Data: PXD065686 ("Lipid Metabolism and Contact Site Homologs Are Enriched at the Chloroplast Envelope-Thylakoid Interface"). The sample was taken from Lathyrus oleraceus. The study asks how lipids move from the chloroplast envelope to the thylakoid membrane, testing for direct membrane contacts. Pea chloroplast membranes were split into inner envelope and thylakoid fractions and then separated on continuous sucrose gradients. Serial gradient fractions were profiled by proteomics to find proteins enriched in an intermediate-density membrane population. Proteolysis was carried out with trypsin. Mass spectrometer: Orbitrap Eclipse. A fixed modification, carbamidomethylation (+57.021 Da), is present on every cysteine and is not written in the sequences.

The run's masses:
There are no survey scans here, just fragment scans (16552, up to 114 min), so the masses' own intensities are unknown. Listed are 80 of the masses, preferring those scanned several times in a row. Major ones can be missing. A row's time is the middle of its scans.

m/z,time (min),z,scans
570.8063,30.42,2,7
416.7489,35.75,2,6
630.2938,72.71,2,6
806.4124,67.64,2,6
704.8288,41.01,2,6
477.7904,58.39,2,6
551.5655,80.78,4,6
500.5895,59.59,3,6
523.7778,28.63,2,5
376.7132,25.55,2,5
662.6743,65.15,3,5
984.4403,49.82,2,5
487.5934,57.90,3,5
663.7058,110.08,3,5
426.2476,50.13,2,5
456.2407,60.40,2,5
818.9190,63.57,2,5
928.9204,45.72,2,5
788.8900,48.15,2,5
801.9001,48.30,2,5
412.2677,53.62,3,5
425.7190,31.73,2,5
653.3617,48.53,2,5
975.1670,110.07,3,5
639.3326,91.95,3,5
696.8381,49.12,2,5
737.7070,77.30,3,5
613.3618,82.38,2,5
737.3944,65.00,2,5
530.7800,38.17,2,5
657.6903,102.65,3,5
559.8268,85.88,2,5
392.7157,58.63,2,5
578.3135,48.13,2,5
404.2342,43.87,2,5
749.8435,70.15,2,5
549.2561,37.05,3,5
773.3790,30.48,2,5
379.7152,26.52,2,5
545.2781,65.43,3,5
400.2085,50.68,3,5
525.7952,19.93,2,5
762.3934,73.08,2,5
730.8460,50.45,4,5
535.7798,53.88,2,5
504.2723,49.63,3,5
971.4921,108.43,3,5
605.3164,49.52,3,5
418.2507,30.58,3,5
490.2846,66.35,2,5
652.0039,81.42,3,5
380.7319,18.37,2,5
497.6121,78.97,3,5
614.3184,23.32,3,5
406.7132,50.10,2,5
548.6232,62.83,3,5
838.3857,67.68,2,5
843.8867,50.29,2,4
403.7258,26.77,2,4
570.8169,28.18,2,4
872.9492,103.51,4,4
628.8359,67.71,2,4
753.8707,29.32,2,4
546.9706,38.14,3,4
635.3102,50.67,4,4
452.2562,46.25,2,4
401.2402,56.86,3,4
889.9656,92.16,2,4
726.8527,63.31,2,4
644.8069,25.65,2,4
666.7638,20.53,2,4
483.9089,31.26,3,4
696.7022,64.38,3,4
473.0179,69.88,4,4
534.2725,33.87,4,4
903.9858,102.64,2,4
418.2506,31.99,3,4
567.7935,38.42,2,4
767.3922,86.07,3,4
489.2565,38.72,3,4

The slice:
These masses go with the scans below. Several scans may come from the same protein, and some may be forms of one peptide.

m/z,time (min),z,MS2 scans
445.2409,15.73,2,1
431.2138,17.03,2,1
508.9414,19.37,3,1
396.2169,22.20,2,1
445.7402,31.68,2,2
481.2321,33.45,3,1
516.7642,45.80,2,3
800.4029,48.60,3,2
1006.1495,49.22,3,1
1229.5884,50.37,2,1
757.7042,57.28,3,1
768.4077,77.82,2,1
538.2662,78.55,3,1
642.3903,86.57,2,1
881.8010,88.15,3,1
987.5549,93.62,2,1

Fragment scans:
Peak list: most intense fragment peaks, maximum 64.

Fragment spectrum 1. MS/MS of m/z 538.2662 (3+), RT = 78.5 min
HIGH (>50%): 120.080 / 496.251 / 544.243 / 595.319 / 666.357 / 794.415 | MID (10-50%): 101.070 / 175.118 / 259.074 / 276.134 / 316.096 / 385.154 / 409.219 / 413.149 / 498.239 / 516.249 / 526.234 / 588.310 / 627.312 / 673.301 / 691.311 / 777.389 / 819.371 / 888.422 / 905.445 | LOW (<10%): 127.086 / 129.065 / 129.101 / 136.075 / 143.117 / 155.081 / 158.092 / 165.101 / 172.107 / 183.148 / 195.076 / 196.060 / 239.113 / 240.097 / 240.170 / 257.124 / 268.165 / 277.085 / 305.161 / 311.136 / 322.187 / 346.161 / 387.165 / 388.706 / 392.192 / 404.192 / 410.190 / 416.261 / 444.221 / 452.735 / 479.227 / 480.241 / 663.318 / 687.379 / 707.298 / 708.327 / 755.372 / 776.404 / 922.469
Proposed sequence: EM(ox)GPLFQQAVSSFR
Match confidence: very high, 99%
Protein: PsbP domain-containing protein 5 (KIW84_050957, A0A9D5AFB2)
Ions assigned: y4 = 496.251 | F immonium = 120.080 | y5 = 595.319 | y6 = 666.357 | y7 = 794.415 | b5 = 544.243 | b6 = 691.311 | b5-H2O = 526.234 | int(FQ) = 276.134 | y1 = 175.118 | y3 = 409.219 | y7-NH3 = 777.389 | b6-CH4SO = 627.312 | b3-H2O = 316.096 | b4-H2O = 413.149 | y8-NH3 = 905.445 | a5 = 516.249 | b6-H2O = 673.301 | b7 = 819.371 | b2-H2O = 259.074 | Q immonium = 101.070 | y4-NH3 = 479.227 | y2-NH3 = 305.161 | y8-H2O^2 = 452.735 | int(QQ) = 257.124 | y2 = 322.187 | int(GP) = 155.081 | a6 = 663.318 | y8 = 922.469 | y7-H2O^2 = 388.706 | y7-H2O = 776.404 | b2 = 277.085 | y3-NH3 = 392.192 | y1-NH3 = 158.092 | int(FQQ) = 404.192 | int(GPL) = 268.165 | int(GP-CO) = 127.086 | b7-CH4SO = 755.372

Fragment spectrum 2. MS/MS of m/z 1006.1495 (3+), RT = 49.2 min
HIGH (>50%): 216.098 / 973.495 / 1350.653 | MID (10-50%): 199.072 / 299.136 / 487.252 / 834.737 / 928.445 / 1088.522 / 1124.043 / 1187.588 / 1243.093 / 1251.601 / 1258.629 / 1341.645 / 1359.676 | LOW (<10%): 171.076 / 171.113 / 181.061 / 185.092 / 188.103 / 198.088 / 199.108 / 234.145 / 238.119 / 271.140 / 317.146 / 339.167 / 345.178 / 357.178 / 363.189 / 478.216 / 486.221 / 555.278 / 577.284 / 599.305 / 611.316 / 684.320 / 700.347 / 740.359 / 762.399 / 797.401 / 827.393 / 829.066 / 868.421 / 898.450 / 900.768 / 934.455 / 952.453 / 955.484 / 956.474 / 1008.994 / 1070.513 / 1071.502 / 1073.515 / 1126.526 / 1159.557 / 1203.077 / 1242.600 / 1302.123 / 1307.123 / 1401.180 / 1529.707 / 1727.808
Proposed sequence: NTTPTPSATEITNNSQTAVDPNGKVDESK
Match confidence: very high, 99%
Protein: Sec-independent protein translocase protein TATB, chloroplastic (TATB, Q94G16)
Ions assigned: y9 = 973.495 | b2 = 216.098 | y26^2 = 1350.653 | y24^2 = 1251.601 | y10 = 1088.522 | y9^2 = 487.252 | b3-H2O = 299.136 | b2-NH3 = 199.072 | y24-NH3^2 = 1243.093 | y11 = 1187.588 | y13 = 1359.676 | y21^2 = 1124.043 | y12 = 1258.629 | b2-H2O = 198.088 | int(TP) = 199.108 | int(AV) = 171.113 | y4 = 478.216 | b3 = 317.146 | y5 = 577.284 | y18^2 = 952.453 | y7 = 762.399 | b15 = 1529.707 | y27^3 = 934.455 | a2 = 188.103 | int(PSATE) = 486.221 | y19^2 = 1008.994 | int(PSATEI) = 599.305 | y9-H2O = 955.484 | y27^2 = 1401.180 | y9-NH3 = 956.474 | y25^2 = 1302.123 | y2 = 234.145 | y22^2 = 1159.557 | y26^3 = 900.768 | y10-H2O = 1070.513 | int(PS) = 185.092 | y23^2 = 1203.077 | y24-H2O^2 = 1242.600 | y3 = 363.189 | y20^2 = 1073.515 | int(PNGKVD) = 611.316 | y10-NH3 = 1071.502 | y3-H2O = 345.178 | int(TPSA) = 357.178 | int(PTPSAT) = 555.278

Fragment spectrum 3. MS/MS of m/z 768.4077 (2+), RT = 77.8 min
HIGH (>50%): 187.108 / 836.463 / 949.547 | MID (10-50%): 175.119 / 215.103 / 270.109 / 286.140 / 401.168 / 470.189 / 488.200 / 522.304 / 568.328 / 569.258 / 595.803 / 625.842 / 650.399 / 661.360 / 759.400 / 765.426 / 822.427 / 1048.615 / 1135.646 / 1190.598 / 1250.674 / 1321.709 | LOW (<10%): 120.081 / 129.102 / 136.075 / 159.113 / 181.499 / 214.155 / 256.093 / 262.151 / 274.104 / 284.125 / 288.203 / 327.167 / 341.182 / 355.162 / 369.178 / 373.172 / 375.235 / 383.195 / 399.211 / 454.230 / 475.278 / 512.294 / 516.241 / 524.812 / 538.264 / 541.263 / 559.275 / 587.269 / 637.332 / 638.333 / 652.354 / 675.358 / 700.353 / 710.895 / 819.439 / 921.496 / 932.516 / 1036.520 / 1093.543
Proposed sequence: DVADSVLADKFSLR
Match confidence: very high, 99%
Protein: PsbP domain-containing protein 5 (KIW84_050957, A0A9D5AFB2)
Ions assigned: y8 = 949.547 | y7 = 836.463 | a2 = 187.108 | y12^2 = 661.360 | y5 = 650.399 | y10 = 1135.646 | y6 = 765.426 | y11 = 1250.674 | b2 = 215.103 | y9 = 1048.615 | y10^2 = 568.328 | y12 = 1321.709 | b5 = 488.200 | b5-H2O = 470.189 | y11^2 = 625.842 | b6-H2O = 569.258 | y4 = 522.304 | precursor-H2O^2 = 759.400 | b4 = 401.168 | b3 = 286.140 | y1 = 175.119 | b6 = 587.269 | y8^2 = 475.278 | int(ADS) = 274.104 | y13^2 = 710.895 | F immonium = 120.081 | y3 = 375.235 | int(ADS-H2O) = 256.093 | y9^2 = 524.812 | y12-H2O^2 = 652.354 | b7 = 700.353 | a6 = 559.275 | a4 = 373.172 | y8-NH3 = 932.516 | y2 = 288.203 | y7-NH3 = 819.439

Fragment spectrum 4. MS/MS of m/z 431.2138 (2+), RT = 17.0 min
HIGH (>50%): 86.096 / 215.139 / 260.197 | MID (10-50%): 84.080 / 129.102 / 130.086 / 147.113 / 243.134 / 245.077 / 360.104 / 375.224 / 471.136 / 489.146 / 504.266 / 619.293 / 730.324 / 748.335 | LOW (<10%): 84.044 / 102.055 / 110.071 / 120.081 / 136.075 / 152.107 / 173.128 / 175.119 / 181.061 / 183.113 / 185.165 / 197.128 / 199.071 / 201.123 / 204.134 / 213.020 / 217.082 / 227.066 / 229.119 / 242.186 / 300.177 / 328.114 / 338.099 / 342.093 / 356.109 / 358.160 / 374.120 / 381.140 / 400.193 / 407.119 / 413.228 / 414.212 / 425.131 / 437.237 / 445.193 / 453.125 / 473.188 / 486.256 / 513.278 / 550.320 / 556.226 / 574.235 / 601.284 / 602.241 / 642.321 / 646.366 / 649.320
Proposed sequence: LEDEDIK
Match confidence: very high, 99%
Protein: Cytochrome c-553 (KIW84_064718, A0A9D5A9H3)
Ions assigned: L/I immonium = 86.096 | y2 = 260.197 | a2 = 215.139 | y5 = 619.293 | int(DED) = 360.104 | y6 = 748.335 | y1-H2O = 129.102 | y1 = 147.113 | int(ED) = 245.077 | int(EDED) = 489.146 | K-NH3 immonium = 84.080 | y1-NH3 = 130.086 | y4 = 504.266 | b2 = 243.134 | y6-H2O = 730.324 | y3 = 375.224 | E immonium = 102.055 | E-H2O immonium = 84.044 | int(ED-H2O) = 227.066 | int(EDE-H2O) = 356.109 | int(DI-CO) = 201.123 | y2-H2O = 242.186 | int(ED-CO) = 217.082 | y4-H2O = 486.256 | b3 = 358.160 | int(DED-H2O) = 342.093 | int(DEDI) = 473.188 | int(EDE) = 374.120 | int(DI) = 229.119 | y5-H2O = 601.284

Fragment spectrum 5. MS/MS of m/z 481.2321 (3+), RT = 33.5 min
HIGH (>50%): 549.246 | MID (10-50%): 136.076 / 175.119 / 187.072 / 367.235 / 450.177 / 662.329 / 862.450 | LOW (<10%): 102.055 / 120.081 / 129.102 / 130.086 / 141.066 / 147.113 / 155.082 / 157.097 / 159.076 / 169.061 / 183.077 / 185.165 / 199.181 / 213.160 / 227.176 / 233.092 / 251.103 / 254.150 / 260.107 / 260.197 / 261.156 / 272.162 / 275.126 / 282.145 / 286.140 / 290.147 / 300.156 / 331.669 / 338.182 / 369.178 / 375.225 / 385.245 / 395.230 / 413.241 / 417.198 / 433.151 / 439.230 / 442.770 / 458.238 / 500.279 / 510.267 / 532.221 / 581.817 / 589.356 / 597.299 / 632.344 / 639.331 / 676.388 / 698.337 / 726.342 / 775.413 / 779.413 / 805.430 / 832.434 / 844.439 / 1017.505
Proposed sequence: SPTTLSEESATYR
Match confidence: high, 90%
Protein: PsbP domain-containing protein 5 (KIW84_050957, A0A9D5AFB2)
Ions assigned: Y immonium = 136.076 | y1 = 175.119 | y5-H2O^2 = 290.147 | y5 = 597.299 | y3 = 439.230 | E immonium = 102.055 | a2 = 157.097 | y4 = 510.267 | y6 = 726.342 | b3 = 286.140 | y2 = 338.182 | b4-H2O = 369.178 | b7-H2O = 698.337
Likely co-fragmented peptide: EGLIVCDR (2+, m/z 481.24): b2 = 187.072 | b3 = 300.156 | b4 = 413.241 | y3 = 450.177 | y4 = 549.246 | y5 = 662.329 | y6 = 775.413 | y7 = 832.434

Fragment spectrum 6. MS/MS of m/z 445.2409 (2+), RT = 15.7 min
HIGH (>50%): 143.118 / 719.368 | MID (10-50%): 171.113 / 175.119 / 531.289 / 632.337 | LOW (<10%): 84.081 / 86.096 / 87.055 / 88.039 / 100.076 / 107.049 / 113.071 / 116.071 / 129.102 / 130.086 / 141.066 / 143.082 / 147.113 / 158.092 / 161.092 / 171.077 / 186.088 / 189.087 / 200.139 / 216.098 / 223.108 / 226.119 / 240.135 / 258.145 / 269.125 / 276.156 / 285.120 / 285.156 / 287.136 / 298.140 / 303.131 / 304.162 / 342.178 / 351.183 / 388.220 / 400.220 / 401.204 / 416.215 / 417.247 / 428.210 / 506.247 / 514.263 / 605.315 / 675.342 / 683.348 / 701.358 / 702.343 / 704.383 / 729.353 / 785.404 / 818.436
Proposed sequence: AVSTNIER
Match confidence: very high, 99%
Protein: Tubulin alpha-6 chain (KIW84_065747, A0A9D4WHQ0)
Ions assigned: y6 = 719.368 | a2 = 143.118 | y4 = 531.289 | y1 = 175.119 | y5 = 632.337 | b2 = 171.113 | y1-NH3 = 158.092 | y3 = 417.247 | y6-H2O = 701.358 | y2 = 304.162 | N immonium = 87.055 | y4-NH3 = 514.263 | b3 = 258.145 | int(STN) = 303.131 | y6-NH3 = 702.343 | y2-NH3 = 287.136 | int(ST) = 189.087 | int(STNI) = 416.215 | b3-H2O = 240.135 | int(ST-CO) = 161.092 | L/I immonium = 86.096 | y6-H2O^2 = 351.183 | y7 = 818.436 | int(ST-H2O) = 171.077 | int(STN-H2O) = 285.120 | y3-NH3 = 400.220 | int(TN) = 216.098

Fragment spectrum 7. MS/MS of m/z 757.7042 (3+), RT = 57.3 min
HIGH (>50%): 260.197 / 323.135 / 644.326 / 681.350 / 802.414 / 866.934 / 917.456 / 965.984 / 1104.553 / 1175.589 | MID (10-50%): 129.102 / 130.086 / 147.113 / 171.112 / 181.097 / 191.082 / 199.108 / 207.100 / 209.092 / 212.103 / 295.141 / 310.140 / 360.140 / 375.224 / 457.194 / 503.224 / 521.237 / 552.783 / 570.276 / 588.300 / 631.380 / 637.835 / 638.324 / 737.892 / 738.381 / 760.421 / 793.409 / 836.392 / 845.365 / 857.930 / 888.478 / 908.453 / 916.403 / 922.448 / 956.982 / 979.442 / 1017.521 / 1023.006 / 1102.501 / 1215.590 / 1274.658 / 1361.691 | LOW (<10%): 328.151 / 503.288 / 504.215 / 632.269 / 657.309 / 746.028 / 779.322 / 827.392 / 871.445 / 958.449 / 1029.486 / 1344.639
Proposed sequence: EPNPTEEISVASEQEKQDIK
Match confidence: very high, 99%
Protein: a variant or close relative of Sec-independent protein translocase protein TATA, chloroplastic (TATA, Q9XH46)
Ions assigned: y17^2 = 965.984 | b3-H2O = 323.135 | y10 = 1175.589 | y2 = 260.197 | y17^3 = 644.326 | y12^2 = 681.350 | y15^2 = 866.934 | y9 = 1104.553 | y14^2 = 802.414 | y16^2 = 917.456 | y12 = 1361.691 | y13^2 = 737.892 | int(PTEE) = 457.194 | y10^2 = 588.300 | y1 = 147.113 | y15-H2O^2 = 857.930 | y18^2 = 1023.006 | y5 = 631.380 | a2 = 199.108 | y11 = 1274.658 | y8 = 1017.521 | y17-H2O^2 = 956.982 | y1-H2O = 129.102 | b2-H2O = 209.092 | y7 = 888.478 | y11^2 = 637.835 | int(PTEEI) = 570.276 | b5-H2O = 521.237 | y1-NH3 = 130.086 | int(VA) = 171.112 | y6 = 760.421 | int(PN) = 212.103 | y14-H2O^2 = 793.409 | y16-H2O^2 = 908.453 | y9^2 = 552.783 | int(PTE-H2O) = 310.140 | int(TEE) = 360.140 | y3 = 375.224 | b9-H2O = 979.442 | b7-H2O = 779.322 | int(PTE) = 328.151 | y4 = 503.288 | y7-NH3 = 871.445 | int(PTEEIS) = 657.309

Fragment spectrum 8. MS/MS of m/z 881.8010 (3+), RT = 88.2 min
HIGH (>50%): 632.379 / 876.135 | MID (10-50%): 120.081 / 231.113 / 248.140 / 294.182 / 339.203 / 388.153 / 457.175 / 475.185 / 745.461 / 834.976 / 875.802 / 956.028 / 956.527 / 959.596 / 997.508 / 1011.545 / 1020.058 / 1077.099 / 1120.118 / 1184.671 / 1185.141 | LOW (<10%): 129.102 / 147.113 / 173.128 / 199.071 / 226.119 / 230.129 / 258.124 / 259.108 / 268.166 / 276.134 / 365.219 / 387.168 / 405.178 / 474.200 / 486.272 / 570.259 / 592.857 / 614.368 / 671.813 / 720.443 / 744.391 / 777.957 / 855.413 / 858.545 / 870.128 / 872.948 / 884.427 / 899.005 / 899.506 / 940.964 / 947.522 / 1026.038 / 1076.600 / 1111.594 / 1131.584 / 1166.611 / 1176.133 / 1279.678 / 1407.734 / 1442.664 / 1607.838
Proposed sequence: QFESIQNQNDRVPQTLLPGLAFK
Match confidence: very high, 99%
Protein: Protein TRIGALACTOSYLDIACYLGLYCEROL 4, chloroplastic (KIW84_014172, A0A9D5BMH1)
Ions assigned: precursor-NH3^3 = 876.135 | y6 = 632.379 | precursor-H2O^3 = 875.802 | y18^2 = 1020.058 | y17^2 13C = 956.527 | y17^2 = 956.028 | y18-NH3^2 = 1011.545 | y20^2 = 1120.118 | a2 = 248.140 | y2 = 294.182 | y19^2 13C = 1077.099 | b4-NH3 = 475.185 | b17-H2O^2 = 997.508 | F immonium = 120.081 | b3-NH3 = 388.153 | y7 = 745.461 | y15^2 = 834.976 | int(PGLA) = 339.203 | y9 = 959.596 | y19^2 = 1076.600 | b21-H2O^2 = 1166.611 | b2 = 276.134 | b3 = 405.178 | y16^2 13C = 899.506 | y3 = 365.219 | b4-H2O = 474.200 | b2-NH3 = 259.108 | y13^2 = 720.443 | b16-H2O^2 = 940.964 | y11^2 = 592.857 | b2-H2O = 258.124 | y16^2 = 899.005 | y1 = 147.113 | y21-NH3^2 = 1176.133 | b3-H2O = 387.168 | b20-NH3^2 = 1131.584 | y1-H2O = 129.102 | y5^2 = 268.166 | y8 = 858.545 | b11-H2O^2 = 671.813 | int(PQ) = 226.119 | b15-H2O^2 = 884.427 | b12-NH3 = 1442.664 | int(PGLAF) = 486.272 | y14^2 = 777.957 | y20-NH3^2 = 1111.594 | y17-NH3^2 = 947.522

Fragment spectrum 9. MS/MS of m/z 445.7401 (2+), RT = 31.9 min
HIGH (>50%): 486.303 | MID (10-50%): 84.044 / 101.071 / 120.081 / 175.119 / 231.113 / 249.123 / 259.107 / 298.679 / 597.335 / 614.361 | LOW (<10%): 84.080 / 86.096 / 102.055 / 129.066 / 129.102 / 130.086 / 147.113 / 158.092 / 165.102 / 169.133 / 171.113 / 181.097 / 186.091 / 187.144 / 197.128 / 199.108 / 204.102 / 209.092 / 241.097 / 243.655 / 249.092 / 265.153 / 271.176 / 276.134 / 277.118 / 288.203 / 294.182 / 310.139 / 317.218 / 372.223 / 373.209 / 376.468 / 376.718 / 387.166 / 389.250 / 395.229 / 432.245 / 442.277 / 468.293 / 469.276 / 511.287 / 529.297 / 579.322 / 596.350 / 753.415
Proposed sequence: EFQPTIR
Match confidence: very high, 99%
Protein: Sec-independent protein translocase protein TATB, chloroplastic (TATB, Q94G16)
Ions assigned: y4 = 486.303 | E-H2O immonium = 84.044 | a2 = 249.123 | Q immonium = 101.071 | F immonium = 120.081 | y5 = 614.361 | y5-NH3 = 597.335 | y1 = 175.119 | y5-H2O^2 = 298.679 | b2-H2O = 259.107 | y3 = 389.250 | y4-NH3 = 469.276 | y4^2 = 243.655 | y4-H2O = 468.293 | b3-H2O = 387.166 | L/I immonium = 86.096 | int(FQ) = 276.134 | y5-H2O = 596.350 | y2 = 288.203 | y2-NH3 = 271.176 | int(PT-H2O) = 181.097 | int(PT) = 199.108 | a1 = 102.055 | b2 = 277.118 | y1-NH3 = 158.092 | y3-NH3 = 372.223 | int(PT-CO) = 171.113

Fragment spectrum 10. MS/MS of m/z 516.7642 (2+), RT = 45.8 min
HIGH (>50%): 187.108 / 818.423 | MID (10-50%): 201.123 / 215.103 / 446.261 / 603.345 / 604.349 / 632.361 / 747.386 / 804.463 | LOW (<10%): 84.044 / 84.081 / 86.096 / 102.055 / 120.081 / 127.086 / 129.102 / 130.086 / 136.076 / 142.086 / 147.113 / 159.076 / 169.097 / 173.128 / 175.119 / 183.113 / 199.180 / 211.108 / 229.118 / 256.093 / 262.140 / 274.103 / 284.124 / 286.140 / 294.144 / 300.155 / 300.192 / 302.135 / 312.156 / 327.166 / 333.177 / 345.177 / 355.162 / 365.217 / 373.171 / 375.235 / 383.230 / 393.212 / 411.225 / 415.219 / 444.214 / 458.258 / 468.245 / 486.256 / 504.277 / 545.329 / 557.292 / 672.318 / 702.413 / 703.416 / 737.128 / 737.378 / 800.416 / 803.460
Against scan 3, the neutral mass is about 503.29 Da lighter. Shared peaks include that scan's b2 and b3. Shifted by that mass: scan 3's y5 to 147.113 (y1 here), y6 to 262.140 (y2 here), y7 to 333.177 (y3 here), y8 to 446.261 (y4 here), y9 to 545.329 (y5 here).
Proposed sequence: DVADSVLADK
Match confidence: very high, 99%
Protein: PsbP domain-containing protein 5 (KIW84_050957, A0A9D5AFB2)
Ions assigned: a2 = 187.108 | y8 = 818.423 | b2 = 215.103 | y7 = 747.386 | y6 = 632.361 | y4 = 446.261 | y3 = 333.177 | y2 = 262.140 | int(VADS) = 373.171 | y5 = 545.329 | y1-H2O = 129.102 | y1 = 147.113 | int(DSV-H2O) = 284.124 | L/I immonium = 86.096 | b3 = 286.140 | y8-H2O = 800.416 | int(ADS) = 274.103 | y1-NH3 = 130.086 | K-NH3 immonium = 84.081 | int(LAD) = 300.155 | int(ADS-H2O) = 256.093 | int(DSV) = 302.135 | int(DSVL) = 415.219 | int(SVL) = 300.192
Likely co-fragmented peptide: EVTVVELSR (2+, m/z 516.29): y1 = 175.119 | b2 = 229.118 | y3 = 375.235 | y4 = 504.277 | y5 = 603.345 | y6 = 702.413 | y7 = 803.460

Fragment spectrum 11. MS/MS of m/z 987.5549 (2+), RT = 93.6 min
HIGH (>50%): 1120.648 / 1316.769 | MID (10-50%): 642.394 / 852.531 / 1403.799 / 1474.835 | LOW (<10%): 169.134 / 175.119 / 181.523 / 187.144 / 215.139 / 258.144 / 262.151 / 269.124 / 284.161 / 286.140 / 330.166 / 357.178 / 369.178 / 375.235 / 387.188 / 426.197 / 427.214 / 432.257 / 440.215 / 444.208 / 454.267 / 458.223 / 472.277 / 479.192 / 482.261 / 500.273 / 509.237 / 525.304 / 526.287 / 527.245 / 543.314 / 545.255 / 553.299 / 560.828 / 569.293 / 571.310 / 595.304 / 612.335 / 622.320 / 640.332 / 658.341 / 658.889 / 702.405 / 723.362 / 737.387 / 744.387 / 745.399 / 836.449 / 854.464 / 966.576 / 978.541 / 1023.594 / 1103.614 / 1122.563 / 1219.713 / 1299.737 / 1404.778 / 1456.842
Proposed sequence: TIDGLASPVPGNPLPLGLSR
Match confidence: very high, 99%
Protein: Protein TRIGALACTOSYLDIACYLGLYCEROL 4, chloroplastic (KIW84_014172, A0A9D5BMH1)
Ions assigned: y11 = 1120.648 | y13 = 1316.769 | y14 = 1403.799 | y15 = 1474.835 | y8 = 852.531 | y6 = 642.394 | b4 = 387.188 | b4-H2O = 369.178 | b5-H2O = 482.261 | b7-H2O = 640.332 | b6-H2O = 553.299 | y11^2 = 560.828 | a2 = 187.144 | int(DGLA) = 357.178 | int(IDG) = 286.140 | y12 = 1219.713 | a5 = 472.277 | b9 = 854.464 | b9-H2O = 836.449 | y10 = 1023.594 | b7 = 658.341 | y9 = 966.576 | y2 = 262.151 | y4 = 432.257 | y14^2 = 702.405 | b2 = 215.139 | y11-NH3 = 1103.614 | b5 = 500.273 | y1 = 175.119 | precursor-H2O^2 = 978.541 | b6 = 571.310 | b8-H2O = 737.387 | int(PGN) = 269.124 | int(SPV) = 284.161 | y13-NH3 = 1299.737 | a6 = 543.314 | y13^2 = 658.889 | y3 = 375.235 | b3 = 330.166 | int(GLS) = 258.144

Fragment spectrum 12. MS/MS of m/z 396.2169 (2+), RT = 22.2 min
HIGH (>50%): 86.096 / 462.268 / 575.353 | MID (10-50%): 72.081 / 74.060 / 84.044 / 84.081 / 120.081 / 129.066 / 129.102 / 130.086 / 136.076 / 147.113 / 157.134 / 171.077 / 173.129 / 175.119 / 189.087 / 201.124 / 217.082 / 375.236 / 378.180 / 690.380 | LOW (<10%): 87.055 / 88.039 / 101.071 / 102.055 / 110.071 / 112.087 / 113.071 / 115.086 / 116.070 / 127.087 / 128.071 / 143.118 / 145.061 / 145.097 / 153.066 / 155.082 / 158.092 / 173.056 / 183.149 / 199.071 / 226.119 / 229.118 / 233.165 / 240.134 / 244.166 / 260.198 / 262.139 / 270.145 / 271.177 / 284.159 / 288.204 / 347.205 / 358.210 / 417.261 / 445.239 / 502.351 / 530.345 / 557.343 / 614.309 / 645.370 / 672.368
Proposed sequence: TDISSIR
Match confidence: very high, 99%
Protein: Adenylosuccinate synthetase, chloroplastic (PURA, A0A9D5AYP6)
Ions assigned: y4 = 462.268 | L/I immonium = 86.096 | y5 = 575.353 | y1 = 175.119 | b2 = 217.082 | a2 = 189.087 | y6 = 690.380 | a1 = 74.060 | y3 = 375.236 | int(IS) = 201.124 | int(IS-CO) = 173.129 | y2-NH3 = 271.177 | y1-NH3 = 158.092 | y4-NH3 = 445.239 | y5-H2O = 557.343 | y2 = 288.204 | y3-NH3 = 358.210 | R-NH3 immonium = 112.087 | D immonium = 88.039 | b2-H2O = 199.071 | int(DI) = 229.118 | y6-H2O = 672.368

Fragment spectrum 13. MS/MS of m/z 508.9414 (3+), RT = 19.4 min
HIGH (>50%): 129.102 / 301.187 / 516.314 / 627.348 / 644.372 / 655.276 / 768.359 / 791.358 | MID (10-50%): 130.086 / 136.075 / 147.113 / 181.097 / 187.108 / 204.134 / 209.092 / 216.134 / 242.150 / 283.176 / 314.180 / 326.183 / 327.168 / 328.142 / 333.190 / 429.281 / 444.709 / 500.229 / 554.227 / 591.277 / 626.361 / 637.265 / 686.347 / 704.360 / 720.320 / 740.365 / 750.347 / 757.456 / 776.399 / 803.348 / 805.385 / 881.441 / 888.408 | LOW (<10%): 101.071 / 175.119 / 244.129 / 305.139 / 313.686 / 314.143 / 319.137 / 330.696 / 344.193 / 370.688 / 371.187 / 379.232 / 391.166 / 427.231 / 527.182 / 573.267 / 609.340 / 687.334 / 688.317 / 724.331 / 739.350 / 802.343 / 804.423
Proposed sequence: KDM(ox)YTIIQSKPGK
Match confidence: very high, 99%
Protein: PsbQ-like protein 3, chloroplastic (KIW84_054141, A0A9D5AHS7)
Ions assigned: y3 = 301.187 | b6 = 768.359 | y6 = 644.372 | y6-NH3 = 627.348 | y1-H2O = 129.102 | y5 = 516.314 | b5 = 655.276 | y7 = 757.456 | b5-H2O = 637.265 | y2-NH3 = 187.108 | b6-H2O = 750.347 | y6-H2O = 626.361 | b6-CH4SO = 704.360 | y1 = 147.113 | y4 = 429.281 | b5-CH4SO = 591.277 | b4 = 554.227 | a2 = 216.134 | int(IQ) = 242.150 | int(QSK-H2O) = 326.183 | b7 = 881.441 | b5^2 = 328.142 | Y immonium = 136.075 | a6 = 740.365 | y1-NH3 = 130.086 | y3-H2O = 283.176 | y6-NH3^2 = 314.180 | y2 = 204.134 | b3-CH4SO = 327.168 | int(QSK) = 344.193 | b5-H2O^2 = 319.137 | b3 = 391.166 | y7^2 = 379.232 | Q immonium = 101.071 | b2 = 244.129 | int(DM(ox)YT) = 527.182 | y6-H2O^2 = 313.686

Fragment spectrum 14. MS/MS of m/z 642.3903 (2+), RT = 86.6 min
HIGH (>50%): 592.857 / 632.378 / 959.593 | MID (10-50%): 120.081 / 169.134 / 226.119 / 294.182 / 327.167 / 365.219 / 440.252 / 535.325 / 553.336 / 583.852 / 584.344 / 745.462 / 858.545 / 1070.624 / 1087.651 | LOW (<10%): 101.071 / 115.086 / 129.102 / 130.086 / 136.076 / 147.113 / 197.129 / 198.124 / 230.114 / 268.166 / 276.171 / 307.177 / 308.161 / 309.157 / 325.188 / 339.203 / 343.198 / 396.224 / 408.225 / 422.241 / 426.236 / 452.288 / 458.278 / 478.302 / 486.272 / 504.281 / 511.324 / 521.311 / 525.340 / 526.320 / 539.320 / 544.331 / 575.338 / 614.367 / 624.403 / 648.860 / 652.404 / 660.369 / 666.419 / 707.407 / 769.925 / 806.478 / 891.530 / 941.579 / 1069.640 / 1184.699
Relative to scan 8, the neutral mass is about 1359.62 Da lighter. Recurring here: that scan's y1, y2, y3, y6, y7, y8, y9 and y11^2.
Proposed sequence: VPQTLLPGLAFK
Match confidence: very high, 99%
Protein: Protein TRIGALACTOSYLDIACYLGLYCEROL 4, chloroplastic (KIW84_014172, A0A9D5BMH1)
Ions assigned: y6 = 632.378 | y11^2 = 592.857 | y9 = 959.593 | int(PQ) = 226.119 | y7 = 745.462 | y11-H2O^2 = 583.852 | y8 = 858.545 | y10 = 1087.651 | y5 = 535.325 | y11-NH3^2 = 584.344 | int(PQT) = 327.167 | y2 = 294.182 | a2 = 169.134 | int(PQTLL) = 553.336 | y10-NH3 = 1070.624 | int(PQTL) = 440.252 | F immonium = 120.081 | y3 = 365.219 | int(PGLA) = 339.203 | y1 = 147.113 | b2 = 197.129 | y1-H2O = 129.102 | int(PQ-CO) = 198.124 | b3 = 325.188 | b6 = 652.404 | int(PGLAF) = 486.272 | int(PQT-H2O) = 309.157 | int(LPG) = 268.166 | b4 = 426.236 | y1-NH3 = 130.086 | b5 = 539.320 | b3-H2O = 307.177 | y11 = 1184.699 | y9-H2O = 941.579 | Q immonium = 101.071 | b4-H2O = 408.225 | a5 = 511.324 | y10-H2O = 1069.640 | int(QT) = 230.114 | b5-H2O = 521.311 | int(QTL) = 343.198 | b8 = 806.478 | b3-NH3 = 308.161 | y2-H2O = 276.171 | y10^2 = 544.331 | y4 = 478.302

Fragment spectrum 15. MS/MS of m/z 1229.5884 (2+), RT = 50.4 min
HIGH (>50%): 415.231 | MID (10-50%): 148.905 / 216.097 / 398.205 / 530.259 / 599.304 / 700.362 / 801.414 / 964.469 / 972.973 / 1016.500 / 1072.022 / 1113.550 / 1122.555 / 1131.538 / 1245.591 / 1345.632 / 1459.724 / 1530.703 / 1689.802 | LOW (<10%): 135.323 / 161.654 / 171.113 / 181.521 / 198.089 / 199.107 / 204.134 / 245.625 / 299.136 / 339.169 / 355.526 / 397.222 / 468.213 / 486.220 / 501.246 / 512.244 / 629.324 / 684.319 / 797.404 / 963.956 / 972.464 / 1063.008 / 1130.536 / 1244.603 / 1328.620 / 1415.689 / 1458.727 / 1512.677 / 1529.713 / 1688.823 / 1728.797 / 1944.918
Relative to scan 2, the neutral mass is about 558.26 Da lighter. Shared peaks include that scan's b2 and b15. Shifted by that mass: scan 2's y7 to 204.134 (y2 here), y9 to 415.231 (y4 here), y10 to 530.259 (y5 here), y11 to 629.324 (y6 here), y12 to 700.362 (y7 here).
Proposed sequence: NTTPTPSATEITNNSQTAVDPNGK
Match confidence: very high, 99%
Protein: Sec-independent protein translocase protein TATB, chloroplastic (TATB, Q94G16)
Ions assigned: y4 = 415.231 | y5 = 530.259 | b2 = 216.097 | y13 = 1345.632 | y7 = 700.362 | y4-NH3 = 398.205 | y8 = 801.414 | y10 = 1016.500 | int(PSATEI) = 599.304 | b11 = 1113.550 | y14 13C = 1459.724 | y14 = 1458.727 | y2 = 204.134 | int(AV) = 171.113 | y21-NH3^2 = 1063.008 | y6 = 629.324 | int(TP) = 199.107 | y19-NH3^2 = 963.956 | int(PSATE) = 486.220 | y12 = 1244.603 | y5-H2O = 512.244 | y19^2 = 972.464 | b15-NH3 = 1512.677 | b3-H2O = 299.136 | b15 = 1529.713 | y4-H2O = 397.222 | y16 = 1688.823 | y11 = 1130.536 | b13 = 1328.620 | b2-H2O = 198.089

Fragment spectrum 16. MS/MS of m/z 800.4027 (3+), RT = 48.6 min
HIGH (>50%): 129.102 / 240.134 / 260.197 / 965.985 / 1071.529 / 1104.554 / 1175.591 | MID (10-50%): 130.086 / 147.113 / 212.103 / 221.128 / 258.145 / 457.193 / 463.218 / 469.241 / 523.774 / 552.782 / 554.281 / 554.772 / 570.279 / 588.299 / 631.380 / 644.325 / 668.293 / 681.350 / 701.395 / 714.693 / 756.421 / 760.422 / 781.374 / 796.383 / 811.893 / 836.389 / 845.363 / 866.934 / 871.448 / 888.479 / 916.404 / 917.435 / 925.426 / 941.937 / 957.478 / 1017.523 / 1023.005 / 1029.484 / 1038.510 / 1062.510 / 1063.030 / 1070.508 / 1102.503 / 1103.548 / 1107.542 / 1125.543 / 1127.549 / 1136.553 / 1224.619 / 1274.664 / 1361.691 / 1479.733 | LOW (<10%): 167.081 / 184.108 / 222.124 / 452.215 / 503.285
Relative to scan 7, this peptide measures about 128.10 Da heavier. The peaks in common include that scan's y10, y10^2, y11, y12, y12^2, y15^2, y17^2 and y18^2.
Proposed sequence: KEPNPTEEISVASEQEKQDIK
Match confidence: very high, 99%
Protein: a variant or close relative of Sec-independent protein translocase protein TATA, chloroplastic (TATA, Q9XH46)
Ions assigned: y17^2 = 965.985 | y1-H2O = 129.102 | y19^2 = 1071.529 | y10 = 1175.591 | b2-H2O = 240.134 | y2 = 260.197 | y9 = 1104.554 | int(PN) = 212.103 | b19^2 = 1070.508 | y12 = 1361.691 | b8 = 925.426 | b10-H2O = 1107.542 | y1 = 147.113 | b10 = 1125.543 | y19^3 = 714.693 | b9 = 1038.510 | y5 = 631.380 | y8 = 1017.523 | y7 = 888.479 | b2 = 258.145 | int(PTEE) = 457.193 | b11 = 1224.619 | y20-NH3^2 = 1127.549 | y12^2 = 681.350 | y17-NH3^2 = 957.478 | b7 = 796.383 | y1-NH3 = 130.086 | y11 = 1274.664 | int(PNPTEE) = 668.293 | y6 = 760.422 | y10^2 = 588.299 | b4 = 469.241 | int(PTEEI) = 570.279 | b8^2 = 463.218 | y7-NH3 = 871.448 | y15^2 = 866.934 | y9^2 = 552.782 | y18^2 = 1023.005 | int(PN-CO) = 184.108 | y4 = 503.285 | b4-NH3 = 452.215

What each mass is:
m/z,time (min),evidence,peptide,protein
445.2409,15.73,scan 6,AVSTNIER,Tubulin alpha-6 chain (A0A9D4WHQ0)
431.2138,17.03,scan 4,LEDEDIK,Cytochrome c-553 (A0A9D5A9H3)
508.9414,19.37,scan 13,KDM(ox)YTIIQSKPGK,"PsbQ-like protein 3, chloroplastic (A0A9D5AHS7)"
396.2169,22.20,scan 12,TDISSIR,PURA
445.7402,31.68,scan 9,EFQPTIR,TATB
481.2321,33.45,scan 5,SPTTLSEESATYR,PsbP domain-containing protein 5 (A0A9D5AFB2)
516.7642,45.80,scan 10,DVADSVLADK,PsbP domain-containing protein 5 (A0A9D5AFB2)
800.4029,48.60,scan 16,KEPNPTEEISVASEQEKQDIK,a variant or close relative of TATA
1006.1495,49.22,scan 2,NTTPTPSATEITNNSQTAVDPNGKVDESK,TATB
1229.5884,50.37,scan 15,NTTPTPSATEITNNSQTAVDPNGK,TATB
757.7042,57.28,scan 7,EPNPTEEISVASEQEKQDIK,a variant or close relative of TATA
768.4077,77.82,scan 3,DVADSVLADKFSLR,PsbP domain-containing protein 5 (A0A9D5AFB2)
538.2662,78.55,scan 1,EM(ox)GPLFQQAVSSFR,PsbP domain-containing protein 5 (A0A9D5AFB2)
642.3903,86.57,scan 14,VPQTLLPGLAFK,"Protein TRIGALACTOSYLDIACYLGLYCEROL 4, chloroplastic (A0A9D5BMH1)"
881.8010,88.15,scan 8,QFESIQNQNDRVPQTLLPGLAFK,"Protein TRIGALACTOSYLDIACYLGLYCEROL 4, chloroplastic (A0A9D5BMH1)"
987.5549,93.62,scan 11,TIDGLASPVPGNPLPLGLSR,"Protein TRIGALACTOSYLDIACYLGLYCEROL 4, chloroplastic (A0A9D5BMH1)"

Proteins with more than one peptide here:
- Scans 1, 3, 5 and 10: 4 peptides of PsbP domain-containing protein 5 (KIW84_050957, A0A9D5AFB2). These scans cover residues 354-367, 402-414 and 441-454 of its 473 residues.
- Scans 2, 9 and 15: 3 peptides of Sec-independent protein translocase protein TATB, chloroplastic (TATB, Q94G16). These scans cover residues 126-132 and 168-196 of its 261 residues.
- Scans 7 and 16: 2 peptides of Sec-independent protein translocase protein TATA, chloroplastic (TATA, Q9XH46) or of its close relatives.
- Scans 8, 11 and 14: 3 peptides of Protein TRIGALACTOSYLDIACYLGLYCEROL 4, chloroplastic (KIW84_014172, A0A9D5BMH1). These scans cover residues 23-42 and 332-354 of its 572 residues.